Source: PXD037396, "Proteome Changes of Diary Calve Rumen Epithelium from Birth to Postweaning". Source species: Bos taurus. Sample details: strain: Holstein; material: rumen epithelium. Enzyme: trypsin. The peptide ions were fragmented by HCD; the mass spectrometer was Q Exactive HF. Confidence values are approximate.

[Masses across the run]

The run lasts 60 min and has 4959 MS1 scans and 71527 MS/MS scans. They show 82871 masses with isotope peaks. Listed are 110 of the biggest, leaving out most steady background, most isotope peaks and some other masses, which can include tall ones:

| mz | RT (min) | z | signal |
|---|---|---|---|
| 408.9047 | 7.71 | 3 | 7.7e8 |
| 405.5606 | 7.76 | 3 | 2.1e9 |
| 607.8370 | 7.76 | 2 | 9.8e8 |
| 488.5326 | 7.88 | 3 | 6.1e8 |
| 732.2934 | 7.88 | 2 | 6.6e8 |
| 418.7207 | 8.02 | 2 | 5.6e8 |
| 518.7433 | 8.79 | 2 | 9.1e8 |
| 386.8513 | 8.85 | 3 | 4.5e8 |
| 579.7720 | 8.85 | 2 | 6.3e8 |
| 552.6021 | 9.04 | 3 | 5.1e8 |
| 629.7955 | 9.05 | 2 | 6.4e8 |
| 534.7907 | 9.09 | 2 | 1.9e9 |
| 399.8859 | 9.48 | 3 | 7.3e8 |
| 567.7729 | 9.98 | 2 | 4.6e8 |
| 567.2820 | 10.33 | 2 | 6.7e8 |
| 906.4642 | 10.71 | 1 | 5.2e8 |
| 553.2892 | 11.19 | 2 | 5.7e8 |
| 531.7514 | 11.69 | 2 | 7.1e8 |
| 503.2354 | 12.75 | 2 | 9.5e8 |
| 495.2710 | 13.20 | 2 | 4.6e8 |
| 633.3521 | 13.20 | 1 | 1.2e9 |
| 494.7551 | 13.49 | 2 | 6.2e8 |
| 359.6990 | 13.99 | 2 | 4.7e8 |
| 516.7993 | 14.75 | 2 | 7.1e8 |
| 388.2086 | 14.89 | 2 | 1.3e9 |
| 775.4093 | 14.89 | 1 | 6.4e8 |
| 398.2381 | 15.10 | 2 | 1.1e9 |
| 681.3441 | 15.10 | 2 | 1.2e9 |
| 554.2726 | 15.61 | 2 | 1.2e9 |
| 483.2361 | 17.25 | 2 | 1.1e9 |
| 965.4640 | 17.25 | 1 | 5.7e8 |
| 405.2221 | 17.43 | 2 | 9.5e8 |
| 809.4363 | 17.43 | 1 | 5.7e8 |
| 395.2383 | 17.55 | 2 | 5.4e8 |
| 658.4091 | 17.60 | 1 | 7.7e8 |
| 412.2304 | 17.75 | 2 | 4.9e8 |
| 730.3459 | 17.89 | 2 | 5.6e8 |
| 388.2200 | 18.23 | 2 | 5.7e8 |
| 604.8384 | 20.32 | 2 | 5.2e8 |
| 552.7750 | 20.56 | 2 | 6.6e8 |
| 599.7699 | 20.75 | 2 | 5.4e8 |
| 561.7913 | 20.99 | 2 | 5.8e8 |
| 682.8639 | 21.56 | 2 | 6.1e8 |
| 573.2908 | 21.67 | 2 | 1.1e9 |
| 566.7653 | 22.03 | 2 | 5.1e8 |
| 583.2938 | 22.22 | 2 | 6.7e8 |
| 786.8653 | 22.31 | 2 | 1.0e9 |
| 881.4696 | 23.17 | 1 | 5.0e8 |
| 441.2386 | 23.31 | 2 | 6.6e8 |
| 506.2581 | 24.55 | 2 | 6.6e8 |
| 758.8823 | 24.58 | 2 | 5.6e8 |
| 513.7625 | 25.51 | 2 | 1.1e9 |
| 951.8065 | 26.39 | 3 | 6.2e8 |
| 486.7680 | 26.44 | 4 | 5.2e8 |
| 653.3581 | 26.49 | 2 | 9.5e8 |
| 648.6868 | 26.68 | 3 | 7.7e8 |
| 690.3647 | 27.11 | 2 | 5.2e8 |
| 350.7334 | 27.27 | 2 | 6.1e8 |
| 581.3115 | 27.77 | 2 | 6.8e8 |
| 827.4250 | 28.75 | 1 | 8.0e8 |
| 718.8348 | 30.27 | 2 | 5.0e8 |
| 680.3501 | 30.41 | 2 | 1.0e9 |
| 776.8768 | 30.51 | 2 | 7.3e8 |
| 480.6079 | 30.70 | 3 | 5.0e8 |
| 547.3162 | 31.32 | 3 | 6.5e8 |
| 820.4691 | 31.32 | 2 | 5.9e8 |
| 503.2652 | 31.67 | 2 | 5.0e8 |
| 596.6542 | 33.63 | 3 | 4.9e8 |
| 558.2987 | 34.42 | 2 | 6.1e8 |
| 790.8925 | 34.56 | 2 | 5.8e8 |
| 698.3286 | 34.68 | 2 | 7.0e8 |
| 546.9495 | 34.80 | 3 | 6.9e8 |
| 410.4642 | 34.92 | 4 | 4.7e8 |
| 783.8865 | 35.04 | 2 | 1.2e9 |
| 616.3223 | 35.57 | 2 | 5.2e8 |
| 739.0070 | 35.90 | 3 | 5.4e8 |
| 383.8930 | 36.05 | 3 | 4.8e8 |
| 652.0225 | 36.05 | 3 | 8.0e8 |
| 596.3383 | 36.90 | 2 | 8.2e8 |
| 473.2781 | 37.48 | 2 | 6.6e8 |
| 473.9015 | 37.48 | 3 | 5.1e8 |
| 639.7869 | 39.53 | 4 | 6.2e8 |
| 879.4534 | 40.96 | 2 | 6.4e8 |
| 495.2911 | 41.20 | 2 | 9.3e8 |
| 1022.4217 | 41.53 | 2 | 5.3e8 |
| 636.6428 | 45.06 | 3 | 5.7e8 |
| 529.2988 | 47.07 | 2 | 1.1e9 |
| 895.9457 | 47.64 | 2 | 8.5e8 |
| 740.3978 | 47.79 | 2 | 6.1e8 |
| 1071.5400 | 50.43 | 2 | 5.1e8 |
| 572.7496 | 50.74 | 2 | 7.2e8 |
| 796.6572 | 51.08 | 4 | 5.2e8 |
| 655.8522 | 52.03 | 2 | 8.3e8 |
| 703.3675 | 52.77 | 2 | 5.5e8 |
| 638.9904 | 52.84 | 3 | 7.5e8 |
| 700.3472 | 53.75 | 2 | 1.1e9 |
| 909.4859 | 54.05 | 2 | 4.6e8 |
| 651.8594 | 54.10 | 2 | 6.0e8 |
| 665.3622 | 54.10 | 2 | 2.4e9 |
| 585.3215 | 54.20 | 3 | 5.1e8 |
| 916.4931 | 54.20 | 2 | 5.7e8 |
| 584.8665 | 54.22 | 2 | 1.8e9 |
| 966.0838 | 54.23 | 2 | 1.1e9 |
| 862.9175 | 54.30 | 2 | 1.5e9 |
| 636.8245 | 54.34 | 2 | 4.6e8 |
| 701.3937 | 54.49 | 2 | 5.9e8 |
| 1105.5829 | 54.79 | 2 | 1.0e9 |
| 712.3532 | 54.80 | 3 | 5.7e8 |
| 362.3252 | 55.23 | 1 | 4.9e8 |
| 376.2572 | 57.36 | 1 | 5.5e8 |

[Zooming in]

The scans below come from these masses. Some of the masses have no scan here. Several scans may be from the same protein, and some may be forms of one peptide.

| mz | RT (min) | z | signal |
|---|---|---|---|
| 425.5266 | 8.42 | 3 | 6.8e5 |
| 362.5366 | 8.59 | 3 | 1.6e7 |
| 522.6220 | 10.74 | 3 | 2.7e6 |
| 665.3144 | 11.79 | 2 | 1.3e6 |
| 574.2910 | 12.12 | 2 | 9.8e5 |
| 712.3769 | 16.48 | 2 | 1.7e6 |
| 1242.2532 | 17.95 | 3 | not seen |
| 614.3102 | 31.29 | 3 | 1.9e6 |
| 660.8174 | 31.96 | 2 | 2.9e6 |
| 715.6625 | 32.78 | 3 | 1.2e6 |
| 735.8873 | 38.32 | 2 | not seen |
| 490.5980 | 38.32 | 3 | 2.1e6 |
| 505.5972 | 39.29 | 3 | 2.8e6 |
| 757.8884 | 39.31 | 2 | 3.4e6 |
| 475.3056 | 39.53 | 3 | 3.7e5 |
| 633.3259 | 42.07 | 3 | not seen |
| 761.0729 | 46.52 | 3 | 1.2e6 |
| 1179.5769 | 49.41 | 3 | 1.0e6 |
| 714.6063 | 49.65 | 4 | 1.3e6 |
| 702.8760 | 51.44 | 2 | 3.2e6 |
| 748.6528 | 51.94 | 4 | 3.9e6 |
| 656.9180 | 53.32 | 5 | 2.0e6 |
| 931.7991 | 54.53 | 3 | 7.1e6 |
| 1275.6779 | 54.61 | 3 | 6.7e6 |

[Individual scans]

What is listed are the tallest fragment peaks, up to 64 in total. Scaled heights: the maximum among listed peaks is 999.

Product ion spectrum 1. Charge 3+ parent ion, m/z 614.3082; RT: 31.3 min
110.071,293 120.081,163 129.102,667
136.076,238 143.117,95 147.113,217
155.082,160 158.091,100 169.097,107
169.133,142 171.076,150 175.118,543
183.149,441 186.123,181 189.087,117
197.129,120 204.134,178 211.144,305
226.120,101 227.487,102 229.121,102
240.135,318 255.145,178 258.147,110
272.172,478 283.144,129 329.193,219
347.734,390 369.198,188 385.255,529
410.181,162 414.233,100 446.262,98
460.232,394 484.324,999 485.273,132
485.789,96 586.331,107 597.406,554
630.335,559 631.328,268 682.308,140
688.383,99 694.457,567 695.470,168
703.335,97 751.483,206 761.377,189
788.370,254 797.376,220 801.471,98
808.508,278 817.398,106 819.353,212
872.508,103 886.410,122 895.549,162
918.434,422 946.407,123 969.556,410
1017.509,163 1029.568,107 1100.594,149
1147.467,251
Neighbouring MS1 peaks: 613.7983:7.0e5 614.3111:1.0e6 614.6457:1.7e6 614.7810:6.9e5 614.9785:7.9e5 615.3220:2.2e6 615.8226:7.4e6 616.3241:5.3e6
Best candidate: GKLDAC[Carbamidomethyl]EGDSGGPLVIPR
ID confidence: 99%
Protein: Transmembrane protease serine (LOC518437, E1BJM8)
Peak identities:
158.091: y1-NH3+
169.097: b2-NH3+
175.118: y1+
186.123: b2+
255.145: y2-NH3+
272.172: y2+
347.734: y6++
385.255: y3+
414.233: b4+
484.324: y4+
485.273: b5+
597.406: y5+
694.457: y6+
751.483: y7+
808.508: y8+
895.549: y9+
946.407: b9+
1147.467: b12+
Likely co-fragmented peptide: KEPALLELEGK/2 at m/z 613.85, with y1+ 147.113, y2+ 204.134, b2+ 258.147, y4+ 446.262, y6+ 688.383, y7+ 801.471, y8+ 872.508, y9+ 969.556

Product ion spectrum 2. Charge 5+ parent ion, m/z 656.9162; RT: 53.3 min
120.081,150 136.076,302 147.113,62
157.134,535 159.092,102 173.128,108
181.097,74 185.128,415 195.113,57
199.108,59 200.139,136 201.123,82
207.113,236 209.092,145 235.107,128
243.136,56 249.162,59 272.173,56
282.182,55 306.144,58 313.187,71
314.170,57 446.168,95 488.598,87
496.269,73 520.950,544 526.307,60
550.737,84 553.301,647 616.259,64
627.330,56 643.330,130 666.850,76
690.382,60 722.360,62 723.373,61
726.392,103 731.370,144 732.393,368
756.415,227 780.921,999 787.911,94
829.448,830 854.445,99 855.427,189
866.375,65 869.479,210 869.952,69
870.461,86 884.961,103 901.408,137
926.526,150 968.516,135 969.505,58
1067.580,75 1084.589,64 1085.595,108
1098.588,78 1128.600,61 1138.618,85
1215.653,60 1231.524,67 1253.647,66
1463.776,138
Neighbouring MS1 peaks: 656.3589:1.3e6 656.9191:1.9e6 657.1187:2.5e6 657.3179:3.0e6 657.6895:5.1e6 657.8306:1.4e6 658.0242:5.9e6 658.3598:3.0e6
Best candidate: AYAANSHQEQMLAQYIESFTQGSIEAHKK
ID confidence: 90%
Protein: Dipeptidyl peptidase 3 (DPP3, A0AAA9T7D8)
Peak identities:
120.081: imm(F)
136.076: imm(Y)
147.113: y1+
207.113: a2+
235.107: b2+
306.144: b3+
550.737: b10++
616.259: b11++
666.850: y12++
722.360: y13-H2O++
731.370: y13++
787.911: y14++
869.479: y8+
901.408: b16-H2O++
1098.588: y10+
1231.524: b11+
Likely co-fragmented peptide: AIEPPPLDAVIEAEHTLR/3 at m/z 657.69, with b2+ 185.128, b3+ 314.170, y4+ 526.307, y6+ 726.392, y7+ 855.427, y8+ 968.516, y9+ 1067.580, y10+ 1138.618, y11+ 1253.647, y13+ 1463.776

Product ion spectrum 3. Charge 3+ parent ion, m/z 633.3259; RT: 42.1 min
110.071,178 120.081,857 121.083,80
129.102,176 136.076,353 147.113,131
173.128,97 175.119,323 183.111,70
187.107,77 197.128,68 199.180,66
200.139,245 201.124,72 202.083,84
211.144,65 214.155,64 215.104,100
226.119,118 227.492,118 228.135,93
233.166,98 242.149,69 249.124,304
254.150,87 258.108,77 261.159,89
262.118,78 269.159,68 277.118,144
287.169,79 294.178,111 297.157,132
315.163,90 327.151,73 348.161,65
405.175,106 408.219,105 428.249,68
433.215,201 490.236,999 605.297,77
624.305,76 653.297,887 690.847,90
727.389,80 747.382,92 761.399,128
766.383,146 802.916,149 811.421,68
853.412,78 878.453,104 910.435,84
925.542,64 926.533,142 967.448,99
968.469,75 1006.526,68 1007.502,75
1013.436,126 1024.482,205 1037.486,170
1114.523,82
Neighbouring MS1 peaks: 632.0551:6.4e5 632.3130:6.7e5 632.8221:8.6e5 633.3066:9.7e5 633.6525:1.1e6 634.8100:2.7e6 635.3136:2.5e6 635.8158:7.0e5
Best candidate: FEQLSESAKDELINFK
ID confidence: 99%
Protein: Sorting nexin-5 (SNX5, Q3ZBM5)
Peak identities:
120.081: imm(F)
121.083: imm(F) M+1
129.102: y1-H2O+
147.113: y1+
249.124: a2+
261.159: y4++
269.159: int SAK-H2O
277.118: b2+
287.169: int SAK
294.178: y2+
315.163: int AKD
405.175: b3+
408.219: y3+
605.297: b5+
690.847: y12++
747.382: y13++
802.916: y14-NH3++
811.421: y14++
878.453: y7+

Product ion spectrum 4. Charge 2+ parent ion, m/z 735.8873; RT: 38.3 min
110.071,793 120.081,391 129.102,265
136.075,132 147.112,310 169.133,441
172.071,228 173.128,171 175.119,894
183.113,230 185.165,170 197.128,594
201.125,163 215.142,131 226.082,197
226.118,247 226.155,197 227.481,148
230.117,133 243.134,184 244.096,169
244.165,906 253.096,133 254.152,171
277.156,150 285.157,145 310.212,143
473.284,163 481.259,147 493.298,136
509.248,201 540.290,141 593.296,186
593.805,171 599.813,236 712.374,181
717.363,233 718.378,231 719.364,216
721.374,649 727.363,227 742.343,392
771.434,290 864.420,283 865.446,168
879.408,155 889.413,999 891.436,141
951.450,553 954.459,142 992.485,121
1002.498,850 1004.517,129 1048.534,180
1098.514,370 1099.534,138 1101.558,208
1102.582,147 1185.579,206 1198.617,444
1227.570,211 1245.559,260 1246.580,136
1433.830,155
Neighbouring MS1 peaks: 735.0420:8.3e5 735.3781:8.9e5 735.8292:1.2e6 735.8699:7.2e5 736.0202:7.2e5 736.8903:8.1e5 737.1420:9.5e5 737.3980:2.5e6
Best candidate: LSAPVIFSDEVHR at M+1
ID confidence: 99%
Protein: Transmembrane protease serine (LOC518437, E1BJM8)
Peak identities:
110.071: imm(H)
120.081: imm(F)
173.128: a2+
175.119: y1+
183.113: b2-H2O+
201.125: b2+
244.165: a3+
254.152: b3-H2O+
310.212: int PVI
540.290: y4+
599.813: y10++
742.343: y6+
889.413: y7+
1002.498: y8+
1101.558: y9+
1198.617: y10+

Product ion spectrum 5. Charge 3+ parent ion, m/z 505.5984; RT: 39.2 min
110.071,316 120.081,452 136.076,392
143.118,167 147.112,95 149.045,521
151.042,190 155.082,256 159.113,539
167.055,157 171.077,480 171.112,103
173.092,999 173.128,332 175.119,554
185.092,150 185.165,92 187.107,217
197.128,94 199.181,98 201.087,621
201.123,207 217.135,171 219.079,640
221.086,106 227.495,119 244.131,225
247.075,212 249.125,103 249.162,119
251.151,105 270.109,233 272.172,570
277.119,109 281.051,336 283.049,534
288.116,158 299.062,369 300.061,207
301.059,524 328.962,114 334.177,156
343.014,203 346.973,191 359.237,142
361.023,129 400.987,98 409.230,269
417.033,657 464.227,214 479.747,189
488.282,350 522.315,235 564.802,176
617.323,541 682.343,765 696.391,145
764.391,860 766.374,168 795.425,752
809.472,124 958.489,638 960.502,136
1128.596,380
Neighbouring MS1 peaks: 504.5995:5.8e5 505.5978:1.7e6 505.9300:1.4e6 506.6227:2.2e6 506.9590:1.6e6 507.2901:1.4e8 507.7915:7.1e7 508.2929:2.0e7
Best candidate: AESVGLYLC[Carbamidomethyl]LHPR
ID confidence: 99%
Protein: Dipeptidyl peptidase 3 (DPP3, A0AAA9T7D8)
Peak identities:
110.071: imm(H)
136.076: imm(Y)
173.092: a2+
175.119: y1+
201.087: b2+
244.131: int SVG
270.109: b3-H2O+
272.172: y2+
288.116: b3+
334.177: int GLY
409.230: y3+
479.747: y7++
522.315: y4+
564.802: y9++
682.343: y5+
795.425: y6+
958.489: y7+
1128.596: y9+

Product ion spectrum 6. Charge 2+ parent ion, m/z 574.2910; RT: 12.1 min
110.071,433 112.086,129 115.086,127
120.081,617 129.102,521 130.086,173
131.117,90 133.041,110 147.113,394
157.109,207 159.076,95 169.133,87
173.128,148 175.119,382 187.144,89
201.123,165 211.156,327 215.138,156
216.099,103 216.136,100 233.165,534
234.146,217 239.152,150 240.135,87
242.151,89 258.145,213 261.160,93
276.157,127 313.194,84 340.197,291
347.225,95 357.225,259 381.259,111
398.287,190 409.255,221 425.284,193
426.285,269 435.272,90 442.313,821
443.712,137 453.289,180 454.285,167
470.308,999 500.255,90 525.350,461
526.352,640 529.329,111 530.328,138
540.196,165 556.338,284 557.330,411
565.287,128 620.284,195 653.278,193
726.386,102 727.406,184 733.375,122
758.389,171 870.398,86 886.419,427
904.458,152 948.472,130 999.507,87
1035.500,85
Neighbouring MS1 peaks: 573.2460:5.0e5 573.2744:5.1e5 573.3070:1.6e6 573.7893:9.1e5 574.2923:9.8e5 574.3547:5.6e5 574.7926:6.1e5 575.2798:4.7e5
Best candidate: FLC[Carbamidomethyl]QNHISK at M+1
ID confidence: 99%
Protein: FAS-associated death domain protein (FADD, Q645M6)
Peak identities:
110.071: imm(H)
120.081: imm(F)
129.102: y1-H2O+
130.086: y1-NH3+
133.041: imm(C(cam))
147.113: y1+
216.136: y2-H2O+
233.165: a2+
234.146: y2+
261.160: b2+
347.225: y3+
443.712: y7++
500.255: y8++
540.196: int C[Carbamidomethyl]QNH
565.287: precursor-NH3++
726.386: y6+
886.419: y7+
999.507: y8+

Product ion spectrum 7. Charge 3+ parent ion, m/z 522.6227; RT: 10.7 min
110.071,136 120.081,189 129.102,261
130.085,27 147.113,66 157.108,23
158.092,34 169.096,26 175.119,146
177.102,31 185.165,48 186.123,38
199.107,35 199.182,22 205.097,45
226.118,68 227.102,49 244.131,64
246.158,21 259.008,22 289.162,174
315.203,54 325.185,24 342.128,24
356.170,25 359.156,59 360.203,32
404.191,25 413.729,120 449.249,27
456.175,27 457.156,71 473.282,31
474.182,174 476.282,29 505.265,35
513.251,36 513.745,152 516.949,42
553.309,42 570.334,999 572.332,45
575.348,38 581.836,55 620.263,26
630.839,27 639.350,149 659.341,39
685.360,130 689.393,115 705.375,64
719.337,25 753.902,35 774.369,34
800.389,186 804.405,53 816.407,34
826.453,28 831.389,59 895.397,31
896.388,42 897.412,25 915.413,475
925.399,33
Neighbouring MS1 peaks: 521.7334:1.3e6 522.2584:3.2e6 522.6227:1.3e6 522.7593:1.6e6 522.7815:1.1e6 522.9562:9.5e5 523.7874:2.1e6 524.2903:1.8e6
Best candidate: RPLRPQVVTDDNR
ID confidence: 99%
Protein: Adipocyte plasma membrane-associated protein (APMAP, Q3T0E5)
Peak identities:
157.108: y1-H2O+
158.092: y1-NH3+
175.119: y1+
289.162: y2+
325.185: int PQV
404.191: y3+
513.251: y9-H2O++
513.745: y9-NH3++
516.949: precursor-NH3+++
581.836: b10++
620.263: y5+
630.839: b11-NH3++
639.350: b11++
705.375: y12++
719.337: y6+
800.389: y7-H2O+
Likely co-fragmented peptide: KDDDPLNAR/2 at m/z 522.26, with b2+ 244.131, y2+ 246.158, b3+ 359.156, y4+ 473.282, b4+ 474.182, y5+ 570.334, y6+ 685.360, y8+ 915.413

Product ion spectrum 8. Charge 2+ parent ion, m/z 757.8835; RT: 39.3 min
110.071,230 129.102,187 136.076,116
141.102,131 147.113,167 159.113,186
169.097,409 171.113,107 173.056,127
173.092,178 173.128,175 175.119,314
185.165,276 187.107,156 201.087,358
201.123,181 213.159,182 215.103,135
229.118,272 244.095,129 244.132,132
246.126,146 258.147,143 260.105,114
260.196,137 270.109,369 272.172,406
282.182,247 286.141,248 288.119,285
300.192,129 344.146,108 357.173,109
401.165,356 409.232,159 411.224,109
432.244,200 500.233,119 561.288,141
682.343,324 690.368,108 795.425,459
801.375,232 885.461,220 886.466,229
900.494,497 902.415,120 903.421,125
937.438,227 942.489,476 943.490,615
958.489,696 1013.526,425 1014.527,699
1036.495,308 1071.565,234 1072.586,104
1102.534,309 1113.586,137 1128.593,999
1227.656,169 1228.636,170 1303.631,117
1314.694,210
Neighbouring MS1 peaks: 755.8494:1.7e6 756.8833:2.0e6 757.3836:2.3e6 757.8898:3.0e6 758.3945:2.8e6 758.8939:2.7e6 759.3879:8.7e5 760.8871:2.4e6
Same neutral mass as scan 5, in a different charge state and at about the same time. The peaks in common include that scan's b3+, y1+, y2+, y3+, y5+, y6+, y7+ and y9+.
Best candidate: AESVGLYLC[Carbamidomethyl]LHPR
ID confidence: 90%
Protein: Dipeptidyl peptidase 3 (DPP3, A0AAA9T7D8)
Peak identities:
110.071: imm(H)
136.076: imm(Y)
173.092: a2+
175.119: y1+
201.087: b2+
270.109: b3-H2O+
272.172: y2+
288.119: b3+
409.232: y3+
682.343: y5+
795.425: y6+
958.489: y7+
1071.565: y8+
1128.593: y9+
1227.656: y10+
1314.694: y11+

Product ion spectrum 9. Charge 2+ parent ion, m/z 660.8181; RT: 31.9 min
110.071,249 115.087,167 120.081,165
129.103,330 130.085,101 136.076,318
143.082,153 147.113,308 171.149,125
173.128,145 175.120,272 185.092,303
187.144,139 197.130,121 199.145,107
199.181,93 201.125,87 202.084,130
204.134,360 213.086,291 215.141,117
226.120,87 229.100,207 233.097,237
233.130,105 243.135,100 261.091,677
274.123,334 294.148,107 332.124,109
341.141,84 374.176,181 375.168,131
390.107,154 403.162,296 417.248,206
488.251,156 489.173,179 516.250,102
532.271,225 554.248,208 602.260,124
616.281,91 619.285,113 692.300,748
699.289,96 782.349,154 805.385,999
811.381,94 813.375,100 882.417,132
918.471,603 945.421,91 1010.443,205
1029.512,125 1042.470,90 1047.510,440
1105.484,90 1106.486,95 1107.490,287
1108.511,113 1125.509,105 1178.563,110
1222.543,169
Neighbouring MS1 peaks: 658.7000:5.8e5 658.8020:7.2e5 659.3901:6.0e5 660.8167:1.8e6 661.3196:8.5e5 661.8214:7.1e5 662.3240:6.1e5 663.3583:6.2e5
Best candidate: AAMEIIC[Carbamidomethyl]DNVGK
ID confidence: 99%
Protein: FAS-associated death domain protein (FADD, Q645M6)
Peak identities:
115.087: a2+
129.103: y1-H2O+
130.085: y1-NH3+
143.082: b2+
147.113: y1+
204.134: y2+
215.141: int EI-CO
233.097: int ME-CO
243.135: int EI
261.091: int ME
274.123: b3+
374.176: int MEI
375.168: a4+
390.107: int C[Carbamidomethyl]DN
403.162: b4+
417.248: y4+
488.251: a5+
489.173: int C[Carbamidomethyl]DNV
516.250: b5+
532.271: y5+
692.300: y6+
805.385: y7+
918.471: y8+
1029.512: y9-H2O+
1047.510: y9+
1178.563: y10+

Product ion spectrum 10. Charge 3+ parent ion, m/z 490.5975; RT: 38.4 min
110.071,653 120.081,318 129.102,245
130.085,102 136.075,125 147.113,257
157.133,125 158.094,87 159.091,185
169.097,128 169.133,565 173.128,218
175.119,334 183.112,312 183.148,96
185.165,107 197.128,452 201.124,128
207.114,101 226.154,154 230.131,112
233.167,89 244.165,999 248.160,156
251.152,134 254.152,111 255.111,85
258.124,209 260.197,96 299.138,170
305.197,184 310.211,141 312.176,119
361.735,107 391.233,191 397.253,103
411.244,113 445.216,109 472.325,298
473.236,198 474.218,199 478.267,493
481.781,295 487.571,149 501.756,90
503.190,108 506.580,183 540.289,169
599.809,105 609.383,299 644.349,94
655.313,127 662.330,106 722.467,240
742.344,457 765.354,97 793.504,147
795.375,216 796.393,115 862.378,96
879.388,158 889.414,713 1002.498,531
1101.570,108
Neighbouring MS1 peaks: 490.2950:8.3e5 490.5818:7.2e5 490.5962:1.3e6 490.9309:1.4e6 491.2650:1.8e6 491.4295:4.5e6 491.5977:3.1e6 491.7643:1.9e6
Best candidate: LSAPVIFSDEVHR
ID confidence: 99%
Protein: Transmembrane protease serine (LOC518437, E1BJM8)
Peak identities:
110.071: imm(H)
120.081: imm(F)
158.094: y1-NH3+
169.097: int AP
169.133: int PV-CO
173.128: a2+
175.119: y1+
183.112: b2-H2O+
197.128: int PV
201.124: b2+
244.165: a3+
254.152: b3-H2O+
310.211: int PVI
312.176: y2+
411.244: y3+
445.216: y7++
501.756: y8++
540.289: y4+
599.809: y10++
655.313: y5+
742.344: y6+
889.414: y7+
1002.498: y8+
1101.570: y9+

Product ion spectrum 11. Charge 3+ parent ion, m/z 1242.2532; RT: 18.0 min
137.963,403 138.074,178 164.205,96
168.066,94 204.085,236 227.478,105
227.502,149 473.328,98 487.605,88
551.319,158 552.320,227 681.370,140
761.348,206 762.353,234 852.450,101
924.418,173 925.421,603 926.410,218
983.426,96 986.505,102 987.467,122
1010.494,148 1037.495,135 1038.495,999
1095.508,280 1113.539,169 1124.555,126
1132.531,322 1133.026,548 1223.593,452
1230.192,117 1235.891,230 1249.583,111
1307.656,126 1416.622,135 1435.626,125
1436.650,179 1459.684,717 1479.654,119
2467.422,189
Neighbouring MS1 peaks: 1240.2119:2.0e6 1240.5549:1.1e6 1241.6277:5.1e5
Best candidate: unidentified

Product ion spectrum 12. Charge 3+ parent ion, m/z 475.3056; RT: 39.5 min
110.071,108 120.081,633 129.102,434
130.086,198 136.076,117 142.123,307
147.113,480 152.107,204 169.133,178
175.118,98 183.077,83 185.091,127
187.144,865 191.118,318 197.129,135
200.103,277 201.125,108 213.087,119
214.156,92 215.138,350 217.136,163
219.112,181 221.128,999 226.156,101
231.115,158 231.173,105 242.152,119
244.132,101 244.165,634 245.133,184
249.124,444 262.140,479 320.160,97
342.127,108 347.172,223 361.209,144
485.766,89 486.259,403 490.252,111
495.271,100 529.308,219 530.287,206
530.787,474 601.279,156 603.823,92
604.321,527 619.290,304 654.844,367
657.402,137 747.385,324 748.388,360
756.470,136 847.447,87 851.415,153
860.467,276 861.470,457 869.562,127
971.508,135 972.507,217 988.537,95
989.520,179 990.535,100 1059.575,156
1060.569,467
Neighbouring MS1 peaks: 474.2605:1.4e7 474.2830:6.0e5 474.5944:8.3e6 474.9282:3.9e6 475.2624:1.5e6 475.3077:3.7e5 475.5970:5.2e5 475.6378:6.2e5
Best candidate: IQLTVLVKPSGIR
ID confidence: 90%
Protein: Coxsackievirus and adenovirus receptor homolog (CXADR, Q8WMV3)
Peak identities:
175.118: y1+
214.156: a2+
242.152: b2+
529.308: y5+
657.402: y6+
756.470: y7+
869.562: y8+
Likely co-fragmented peptide: LTFAQLKEEVDK/3 at m/z 474.26, with y1+ 147.113, b2+ 215.138, y2+ 262.140, y3+ 361.209, y4+ 490.252, y5+ 619.290, y6+ 747.385, y7+ 860.467, b9+ 1060.569

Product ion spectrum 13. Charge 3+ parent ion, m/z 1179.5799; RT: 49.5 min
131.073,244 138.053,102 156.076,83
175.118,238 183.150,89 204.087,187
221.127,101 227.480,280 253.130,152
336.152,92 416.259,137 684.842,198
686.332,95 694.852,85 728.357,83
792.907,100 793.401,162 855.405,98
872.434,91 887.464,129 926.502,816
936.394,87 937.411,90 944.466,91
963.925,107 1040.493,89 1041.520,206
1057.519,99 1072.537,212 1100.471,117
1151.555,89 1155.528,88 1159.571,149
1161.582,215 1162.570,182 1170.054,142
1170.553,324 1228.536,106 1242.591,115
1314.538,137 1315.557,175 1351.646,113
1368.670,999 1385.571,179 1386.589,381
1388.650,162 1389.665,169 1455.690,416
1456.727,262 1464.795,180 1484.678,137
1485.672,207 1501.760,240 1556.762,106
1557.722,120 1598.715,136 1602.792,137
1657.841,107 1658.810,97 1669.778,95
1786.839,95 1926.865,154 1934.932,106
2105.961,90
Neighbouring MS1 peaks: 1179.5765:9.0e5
Best candidate: KGTLGAMDLGGASTQITFETTSPTEDPANEVQLR at M+1
ID confidence: 90%
Protein: apyrase (ENTPD2, G3MZH7)
Peak identities:
175.118: y1+
416.259: y3+
684.842: y12++
686.332: b15-NH3++
694.852: b15++
728.357: y13++
792.907: b17-H2O++
793.401: b17-NH3++
887.464: b9+
926.502: y8+
1041.520: y9+
1072.537: b12+
1159.571: b13+
1170.553: y10+
1242.591: b14-H2O+
1351.646: y12-NH3+
1368.670: y12+
1389.665: b28++
1455.690: y13+
1501.760: b16+
1556.762: y14+
1602.792: b17+
1786.839: y16+

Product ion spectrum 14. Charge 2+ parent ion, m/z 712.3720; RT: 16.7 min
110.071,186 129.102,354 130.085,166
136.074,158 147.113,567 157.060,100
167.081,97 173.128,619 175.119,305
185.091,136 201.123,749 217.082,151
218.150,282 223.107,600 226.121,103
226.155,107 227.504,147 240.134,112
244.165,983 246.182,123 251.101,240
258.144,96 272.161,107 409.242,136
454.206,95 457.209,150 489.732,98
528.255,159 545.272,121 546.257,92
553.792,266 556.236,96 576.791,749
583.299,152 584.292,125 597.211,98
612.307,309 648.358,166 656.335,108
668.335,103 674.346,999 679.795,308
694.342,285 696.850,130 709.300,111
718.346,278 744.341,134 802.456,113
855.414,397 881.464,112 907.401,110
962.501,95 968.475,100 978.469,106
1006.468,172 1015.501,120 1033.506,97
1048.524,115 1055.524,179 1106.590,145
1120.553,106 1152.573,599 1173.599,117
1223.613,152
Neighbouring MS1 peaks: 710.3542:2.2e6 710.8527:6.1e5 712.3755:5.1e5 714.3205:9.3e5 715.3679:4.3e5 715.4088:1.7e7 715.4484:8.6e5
Best candidate: SLAPSIHGHDYVK
ID confidence: 99%
Protein: DNA replication licensing factor MCM3 (MCM3, A4FUD9)
Peak identities:
110.071: imm(H)
129.102: y1-H2O+
130.085: y1-NH3+
136.074: imm(Y)
147.113: y1+
167.081: int PS-H2O
173.128: a2+
185.091: int PS
201.123: b2+
244.165: a3+
246.182: y2+
272.161: b3+
409.242: y3+
576.791: y10++
612.307: y11++
718.346: y6+
855.414: y7+
1015.501: b10+
1055.524: y9+
1152.573: y10+
1223.613: y11+

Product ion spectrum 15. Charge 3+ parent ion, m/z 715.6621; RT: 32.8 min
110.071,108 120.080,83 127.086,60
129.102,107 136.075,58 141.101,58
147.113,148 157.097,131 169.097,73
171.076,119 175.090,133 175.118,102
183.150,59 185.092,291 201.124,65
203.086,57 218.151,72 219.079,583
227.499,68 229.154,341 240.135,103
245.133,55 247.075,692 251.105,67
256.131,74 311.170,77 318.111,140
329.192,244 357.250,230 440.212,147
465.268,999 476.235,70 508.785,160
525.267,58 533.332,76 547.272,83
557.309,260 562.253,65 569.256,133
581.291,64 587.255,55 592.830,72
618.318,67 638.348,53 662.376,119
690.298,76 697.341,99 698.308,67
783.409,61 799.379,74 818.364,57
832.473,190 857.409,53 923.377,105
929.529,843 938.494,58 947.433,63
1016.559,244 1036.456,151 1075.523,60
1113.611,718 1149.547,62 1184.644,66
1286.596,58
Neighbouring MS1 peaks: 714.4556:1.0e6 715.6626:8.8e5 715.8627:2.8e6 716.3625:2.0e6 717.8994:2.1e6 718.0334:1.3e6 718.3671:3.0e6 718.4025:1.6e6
Best candidate: AMN[Deamidated]NVQAEHILNSC[Carbamidomethyl]C[Carbamidomethyl]GLGR
ID confidence: 60%
Alternative assignments: AMNNVQAEHILNSC[Carbamidomethyl]C[Carbamidomethyl]GLGR at M+1 (15%); none of these (25%)
Deamidation and a 13C precursor both add about 1 Da.
Protein: Transmembrane protease serine (LOC518437, E1BJM8), if the peptide is right
Peak identities, assuming the first:
110.071: imm(H)
175.090: a2+
175.118: y1+
203.086: b2+
318.111: b3+
857.409: y15++
923.377: y8+
1036.456: y9+
1149.547: y10+
1286.596: y11+

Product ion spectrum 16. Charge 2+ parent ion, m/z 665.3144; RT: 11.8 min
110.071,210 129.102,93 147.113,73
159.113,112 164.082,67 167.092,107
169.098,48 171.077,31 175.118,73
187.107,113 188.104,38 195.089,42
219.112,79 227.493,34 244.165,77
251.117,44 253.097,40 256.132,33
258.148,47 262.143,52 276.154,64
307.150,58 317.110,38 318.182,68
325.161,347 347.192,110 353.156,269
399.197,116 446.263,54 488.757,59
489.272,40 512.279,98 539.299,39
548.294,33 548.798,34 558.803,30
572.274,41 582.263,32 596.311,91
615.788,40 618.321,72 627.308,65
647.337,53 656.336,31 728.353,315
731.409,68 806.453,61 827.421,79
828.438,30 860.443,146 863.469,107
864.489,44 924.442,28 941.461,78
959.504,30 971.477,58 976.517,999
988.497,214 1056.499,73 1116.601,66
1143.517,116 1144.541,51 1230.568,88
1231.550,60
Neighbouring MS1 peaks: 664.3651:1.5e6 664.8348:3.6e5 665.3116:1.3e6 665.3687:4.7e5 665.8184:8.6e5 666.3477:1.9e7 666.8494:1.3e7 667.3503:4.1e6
Best candidate: VSSDNVTDLHDK
ID confidence: 75%
Alternative assignments: none of these (25%)
Peak identities:
110.071: imm(H)
129.102: y1-H2O+
147.113: y1+
159.113: a2+
169.098: b2-H2O+
187.107: b2+
256.132: b3-H2O+
262.143: y2+
317.110: int SDN
399.197: y3+
512.279: y4+
572.274: y10++
615.788: y11++
627.308: y5+
728.353: y6+
827.421: y7+
924.442: y8-NH3+
941.461: y8+
1056.499: y9+
1143.517: y10+
1230.568: y11+

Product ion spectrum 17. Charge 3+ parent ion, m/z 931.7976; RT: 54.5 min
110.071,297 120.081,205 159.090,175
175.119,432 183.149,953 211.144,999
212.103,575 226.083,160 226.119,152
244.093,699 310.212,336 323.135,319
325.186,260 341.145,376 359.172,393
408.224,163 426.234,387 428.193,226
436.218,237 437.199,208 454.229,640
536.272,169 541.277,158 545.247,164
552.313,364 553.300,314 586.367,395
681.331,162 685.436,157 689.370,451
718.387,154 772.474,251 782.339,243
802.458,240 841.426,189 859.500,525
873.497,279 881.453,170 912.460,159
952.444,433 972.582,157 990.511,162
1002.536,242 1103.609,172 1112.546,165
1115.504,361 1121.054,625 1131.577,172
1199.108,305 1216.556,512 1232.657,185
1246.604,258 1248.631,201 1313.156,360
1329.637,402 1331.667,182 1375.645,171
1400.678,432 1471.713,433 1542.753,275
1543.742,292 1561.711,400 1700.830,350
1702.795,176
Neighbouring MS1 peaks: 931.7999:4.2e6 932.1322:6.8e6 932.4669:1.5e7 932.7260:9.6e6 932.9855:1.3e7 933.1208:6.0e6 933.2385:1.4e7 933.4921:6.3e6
Best candidate: ENPLVPIGC[Carbamidomethyl]LGTAAALTYGLYC[Carbamidomethyl]FHR
ID confidence: 99%
Protein: HIG1 domain family, member 2A (HIGD2A, Q05AT5)
Peak identities:
110.071: imm(H)
120.081: imm(F)
175.119: y1+
183.149: int PL-CO
211.144: int PL
212.103: int NP
226.083: b2-H2O+
244.093: b2+
310.212: int PLV
323.135: b3-H2O+
325.186: int NPL
341.145: b3+
426.234: a4+
428.193: int PIGC[Carbamidomethyl]
436.218: b4-H2O+
437.199: b4-NH3+
454.229: b4+
536.272: b5-NH3+
541.277: int PIGC[Carbamidomethyl]L
553.300: b5+
782.339: y5+
952.444: y7+
1112.546: y20-NH3++
1115.504: y8+
1121.054: y20++
1216.556: y9+
1329.637: y10+
1400.678: y11+
1471.713: y12+
1542.753: y13+
1700.830: y15+

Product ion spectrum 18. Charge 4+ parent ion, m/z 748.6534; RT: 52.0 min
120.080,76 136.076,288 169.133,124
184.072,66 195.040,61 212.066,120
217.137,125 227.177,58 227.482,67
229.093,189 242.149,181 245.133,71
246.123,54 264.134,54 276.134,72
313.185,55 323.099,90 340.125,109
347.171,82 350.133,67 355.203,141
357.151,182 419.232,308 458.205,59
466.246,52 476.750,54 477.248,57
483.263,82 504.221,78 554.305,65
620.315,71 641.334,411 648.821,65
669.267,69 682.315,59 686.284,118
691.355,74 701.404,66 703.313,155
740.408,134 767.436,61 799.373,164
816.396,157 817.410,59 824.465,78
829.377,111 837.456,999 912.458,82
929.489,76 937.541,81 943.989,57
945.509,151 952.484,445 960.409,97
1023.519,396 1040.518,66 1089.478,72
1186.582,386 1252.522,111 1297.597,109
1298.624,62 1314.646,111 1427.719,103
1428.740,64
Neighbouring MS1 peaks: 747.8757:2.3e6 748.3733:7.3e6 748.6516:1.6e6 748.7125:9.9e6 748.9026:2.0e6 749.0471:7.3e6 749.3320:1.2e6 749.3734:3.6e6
Best candidate: LGTVRPSSFVANMNEIHTVLGPGEVLPR at M+1
ID confidence: 55%
Alternative assignments: none of these (45%)
Protein: Tubulointerstitial nephritis antigen like 1 (TINAGL1, E1B9H1), if the peptide is right
Peak identities:
120.080: imm(F)
767.436: y7+
824.465: y8+
929.489: y17-H2O++
937.541: y9+
945.509: b9+

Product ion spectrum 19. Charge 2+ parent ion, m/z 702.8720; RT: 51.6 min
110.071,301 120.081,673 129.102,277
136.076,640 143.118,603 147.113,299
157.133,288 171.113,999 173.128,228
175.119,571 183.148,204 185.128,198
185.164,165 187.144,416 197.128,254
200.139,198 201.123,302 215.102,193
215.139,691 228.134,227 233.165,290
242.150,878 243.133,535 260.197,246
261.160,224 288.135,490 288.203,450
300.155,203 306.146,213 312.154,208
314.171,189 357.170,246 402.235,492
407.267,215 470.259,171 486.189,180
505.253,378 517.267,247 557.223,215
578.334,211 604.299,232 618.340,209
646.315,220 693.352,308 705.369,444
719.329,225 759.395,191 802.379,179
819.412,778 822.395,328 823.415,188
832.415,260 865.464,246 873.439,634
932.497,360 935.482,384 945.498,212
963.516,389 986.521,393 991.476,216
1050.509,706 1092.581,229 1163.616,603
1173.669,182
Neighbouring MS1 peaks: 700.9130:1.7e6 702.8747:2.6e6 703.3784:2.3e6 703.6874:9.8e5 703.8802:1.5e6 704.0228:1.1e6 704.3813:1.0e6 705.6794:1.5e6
Best candidate: GLALDLEDGNFIK
ID confidence: 99%
Protein: 5'-nucleotidase domain-containing protein 1 (NT5DC1, Q2TBU5)
Peak identities:
120.081: imm(F)
129.102: y1-H2O+
143.118: a2+
147.113: y1+
171.113: b2+
242.150: b3+
260.197: y2+
300.155: int ALD
407.267: y3+
470.259: b5+
578.334: y5+
693.352: y6+
822.395: y7+
935.482: y8+
1050.509: y9+
Likely co-fragmented peptide: GTFLINLEGGDIR/2 at m/z 702.88, with y1+ 175.119, y2+ 288.203, b3+ 306.146, y6+ 646.315, y7+ 759.395, y8+ 873.439, b9+ 945.498, y9+ 986.521

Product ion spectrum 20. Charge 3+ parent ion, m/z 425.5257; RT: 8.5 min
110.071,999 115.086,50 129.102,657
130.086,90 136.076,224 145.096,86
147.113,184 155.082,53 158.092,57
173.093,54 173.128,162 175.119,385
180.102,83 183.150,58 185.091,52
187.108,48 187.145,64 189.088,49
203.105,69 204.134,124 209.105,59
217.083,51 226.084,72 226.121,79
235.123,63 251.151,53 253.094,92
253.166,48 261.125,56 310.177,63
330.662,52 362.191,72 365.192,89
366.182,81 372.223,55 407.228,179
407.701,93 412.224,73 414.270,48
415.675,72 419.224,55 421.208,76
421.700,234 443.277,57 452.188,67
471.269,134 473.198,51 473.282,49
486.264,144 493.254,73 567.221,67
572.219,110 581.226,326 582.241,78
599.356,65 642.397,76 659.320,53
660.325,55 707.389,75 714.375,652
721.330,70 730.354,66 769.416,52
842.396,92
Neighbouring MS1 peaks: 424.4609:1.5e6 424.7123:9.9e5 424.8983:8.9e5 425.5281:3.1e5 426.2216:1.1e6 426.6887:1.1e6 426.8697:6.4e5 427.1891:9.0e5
Best candidate: ATEDGAAHDPYK
ID confidence: 99%
Protein: Oxysterol-binding protein (OSBP, E1BPW1)
Peak identities:
110.071: imm(H)
129.102: y1-H2O+
130.086: y1-NH3+
136.076: imm(Y)
145.096: a2+
147.113: y1+
155.082: b2-H2O+
173.093: b2+
310.177: y2+
407.228: y3+
659.320: y5+
730.354: y6+

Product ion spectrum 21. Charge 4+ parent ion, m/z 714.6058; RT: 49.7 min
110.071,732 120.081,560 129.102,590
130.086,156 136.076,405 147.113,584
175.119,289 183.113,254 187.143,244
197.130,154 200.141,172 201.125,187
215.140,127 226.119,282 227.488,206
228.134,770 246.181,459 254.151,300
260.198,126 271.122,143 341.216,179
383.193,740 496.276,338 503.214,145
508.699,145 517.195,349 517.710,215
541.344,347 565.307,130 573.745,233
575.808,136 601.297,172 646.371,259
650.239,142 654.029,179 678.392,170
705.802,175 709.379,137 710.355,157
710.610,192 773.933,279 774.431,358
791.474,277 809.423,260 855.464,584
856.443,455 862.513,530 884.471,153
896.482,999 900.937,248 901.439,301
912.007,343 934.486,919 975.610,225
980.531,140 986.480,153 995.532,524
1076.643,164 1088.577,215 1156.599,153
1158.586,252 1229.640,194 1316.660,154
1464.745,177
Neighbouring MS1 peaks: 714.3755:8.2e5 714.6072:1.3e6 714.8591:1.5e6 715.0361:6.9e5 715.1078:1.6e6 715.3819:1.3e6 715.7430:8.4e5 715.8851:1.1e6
Best candidate: C[Carbamidomethyl]KDDEFTHLYTLIVRPNNTYEVK
ID confidence: 90%
Protein: Calreticulin (CALR, P52193)
Peak identities:
110.071: imm(H)
120.081: imm(F)
129.102: y1-H2O+
130.086: y1-NH3+
136.076: imm(Y)
147.113: y1+
246.181: y2+
271.122: b2-H2O+
573.745: b9++
654.029: y16+++
705.802: b11++
710.355: precursor-NH3++++
710.610: precursor-NH3++++ M+1
773.933: y13++
774.431: y13++ M+1
855.464: y14++
912.007: y15++
980.531: y16++
986.480: b16-NH3++

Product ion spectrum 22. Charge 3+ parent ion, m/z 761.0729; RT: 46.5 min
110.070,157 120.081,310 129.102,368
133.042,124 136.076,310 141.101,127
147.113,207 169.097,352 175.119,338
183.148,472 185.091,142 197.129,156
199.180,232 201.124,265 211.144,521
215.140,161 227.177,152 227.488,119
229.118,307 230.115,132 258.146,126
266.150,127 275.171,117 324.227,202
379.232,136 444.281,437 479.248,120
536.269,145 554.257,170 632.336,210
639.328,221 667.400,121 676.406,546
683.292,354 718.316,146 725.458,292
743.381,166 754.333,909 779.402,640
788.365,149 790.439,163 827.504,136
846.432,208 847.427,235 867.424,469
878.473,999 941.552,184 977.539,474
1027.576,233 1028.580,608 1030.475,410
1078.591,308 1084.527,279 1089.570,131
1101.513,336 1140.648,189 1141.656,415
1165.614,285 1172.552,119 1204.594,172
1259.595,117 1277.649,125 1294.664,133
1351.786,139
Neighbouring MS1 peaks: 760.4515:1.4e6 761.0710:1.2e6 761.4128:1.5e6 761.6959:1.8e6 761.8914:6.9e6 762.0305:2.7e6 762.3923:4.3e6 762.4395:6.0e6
Best candidate: IIKPVLTQESAAYIAEEYSR
ID confidence: 99%
Protein: DNA replication licensing factor MCM3 (MCM3, A4FUD9)
Peak identities:
136.076: imm(Y)
175.119: y1+
199.180: a2+
227.177: b2+
230.115: int SAA
324.227: b6-NH3++
554.257: y4+
683.292: y5+
754.333: y6+
867.424: y7+
1030.475: y8+
1101.513: y9+
1172.552: y10+
1259.595: y11+
Likely co-fragmented peptide: LDESTVVFNTLER/2 at m/z 761.89, with b2+ 229.118, y5+ 632.336, y6+ 779.402, y7+ 878.473, y8+ 977.539, y9+ 1078.591, y10+ 1165.614, y11+ 1294.664

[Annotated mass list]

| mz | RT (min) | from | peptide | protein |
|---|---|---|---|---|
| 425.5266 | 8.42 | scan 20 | ATEDGAAHDPYK | OSBP |
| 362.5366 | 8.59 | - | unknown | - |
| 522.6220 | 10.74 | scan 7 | RPLRPQVVTDDNR | APMAP |
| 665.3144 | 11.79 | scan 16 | VSSDNVTDLHDK (uncertain) | - |
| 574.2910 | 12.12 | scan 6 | FLC[Carbamidomethyl]QNHISK at M+1 | FADD |
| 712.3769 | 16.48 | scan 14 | SLAPSIHGHDYVK | MCM3 |
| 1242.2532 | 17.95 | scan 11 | unknown | - |
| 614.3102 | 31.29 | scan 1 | GKLDAC[Carbamidomethyl]EGDSGGPLVIPR | Transmembrane protease serine (E1BJM8) |
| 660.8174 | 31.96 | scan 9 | AAMEIIC[Carbamidomethyl]DNVGK | FADD |
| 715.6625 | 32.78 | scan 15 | AMN[Deamidated]NVQAEHILNSC[Carbamidomethyl]C[Carbamidomethyl]GLGR (uncertain) | Transmembrane protease serine (E1BJM8), if the peptide is right |
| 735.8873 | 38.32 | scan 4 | LSAPVIFSDEVHR at M+1 | Transmembrane protease serine (E1BJM8) |
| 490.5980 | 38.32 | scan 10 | LSAPVIFSDEVHR | Transmembrane protease serine (E1BJM8) |
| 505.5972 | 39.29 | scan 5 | AESVGLYLC[Carbamidomethyl]LHPR | DPP3 |
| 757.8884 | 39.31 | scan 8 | AESVGLYLC[Carbamidomethyl]LHPR | DPP3 |
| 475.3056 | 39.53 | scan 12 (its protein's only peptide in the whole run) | IQLTVLVKPSGIR | CXADR (rests on one peptide) |
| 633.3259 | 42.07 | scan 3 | FEQLSESAKDELINFK | SNX5 |
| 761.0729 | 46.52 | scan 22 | IIKPVLTQESAAYIAEEYSR | MCM3 |
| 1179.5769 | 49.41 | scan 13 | KGTLGAMDLGGASTQITFETTSPTEDPANEVQLR at M+1 | ENTPD2 |
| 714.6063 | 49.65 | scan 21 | C[Carbamidomethyl]KDDEFTHLYTLIVRPNNTYEVK | CALR |
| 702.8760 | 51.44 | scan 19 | GLALDLEDGNFIK | NT5DC1 |
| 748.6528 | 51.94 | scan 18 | LGTVRPSSFVANMNEIHTVLGPGEVLPR at M+1 (uncertain) | TINAGL1, if the peptide is right |
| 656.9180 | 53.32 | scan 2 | AYAANSHQEQMLAQYIESFTQGSIEAHKK | DPP3 |
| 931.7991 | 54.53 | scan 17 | ENPLVPIGC[Carbamidomethyl]LGTAAALTYGLYC[Carbamidomethyl]FHR | HIGD2A |
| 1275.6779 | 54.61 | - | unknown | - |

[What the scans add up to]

- Scans 1, 4 and 10: 2 peptides of Transmembrane protease serine (LOC518437, E1BJM8). These scans cover residues 278-290 and 359-376 of its 418 residues. Scan 15 may belong here too.
- Scans 2, 5 and 8: 2 peptides of Dipeptidyl peptidase 3 (DPP3, A0AAA9T7D8). These scans cover residues 287-315 and 531-543 of its 750 residues.
- Scans 6 and 9: 2 peptides of FAS-associated death domain protein (FADD, Q645M6). These scans cover residues 25-33 and 99-110 of its 209 residues.
- Scans 14 and 22: 2 peptides of DNA replication licensing factor MCM3 (MCM3, A4FUD9). These scans cover residues 302-314 and 577-596 of its 808 residues.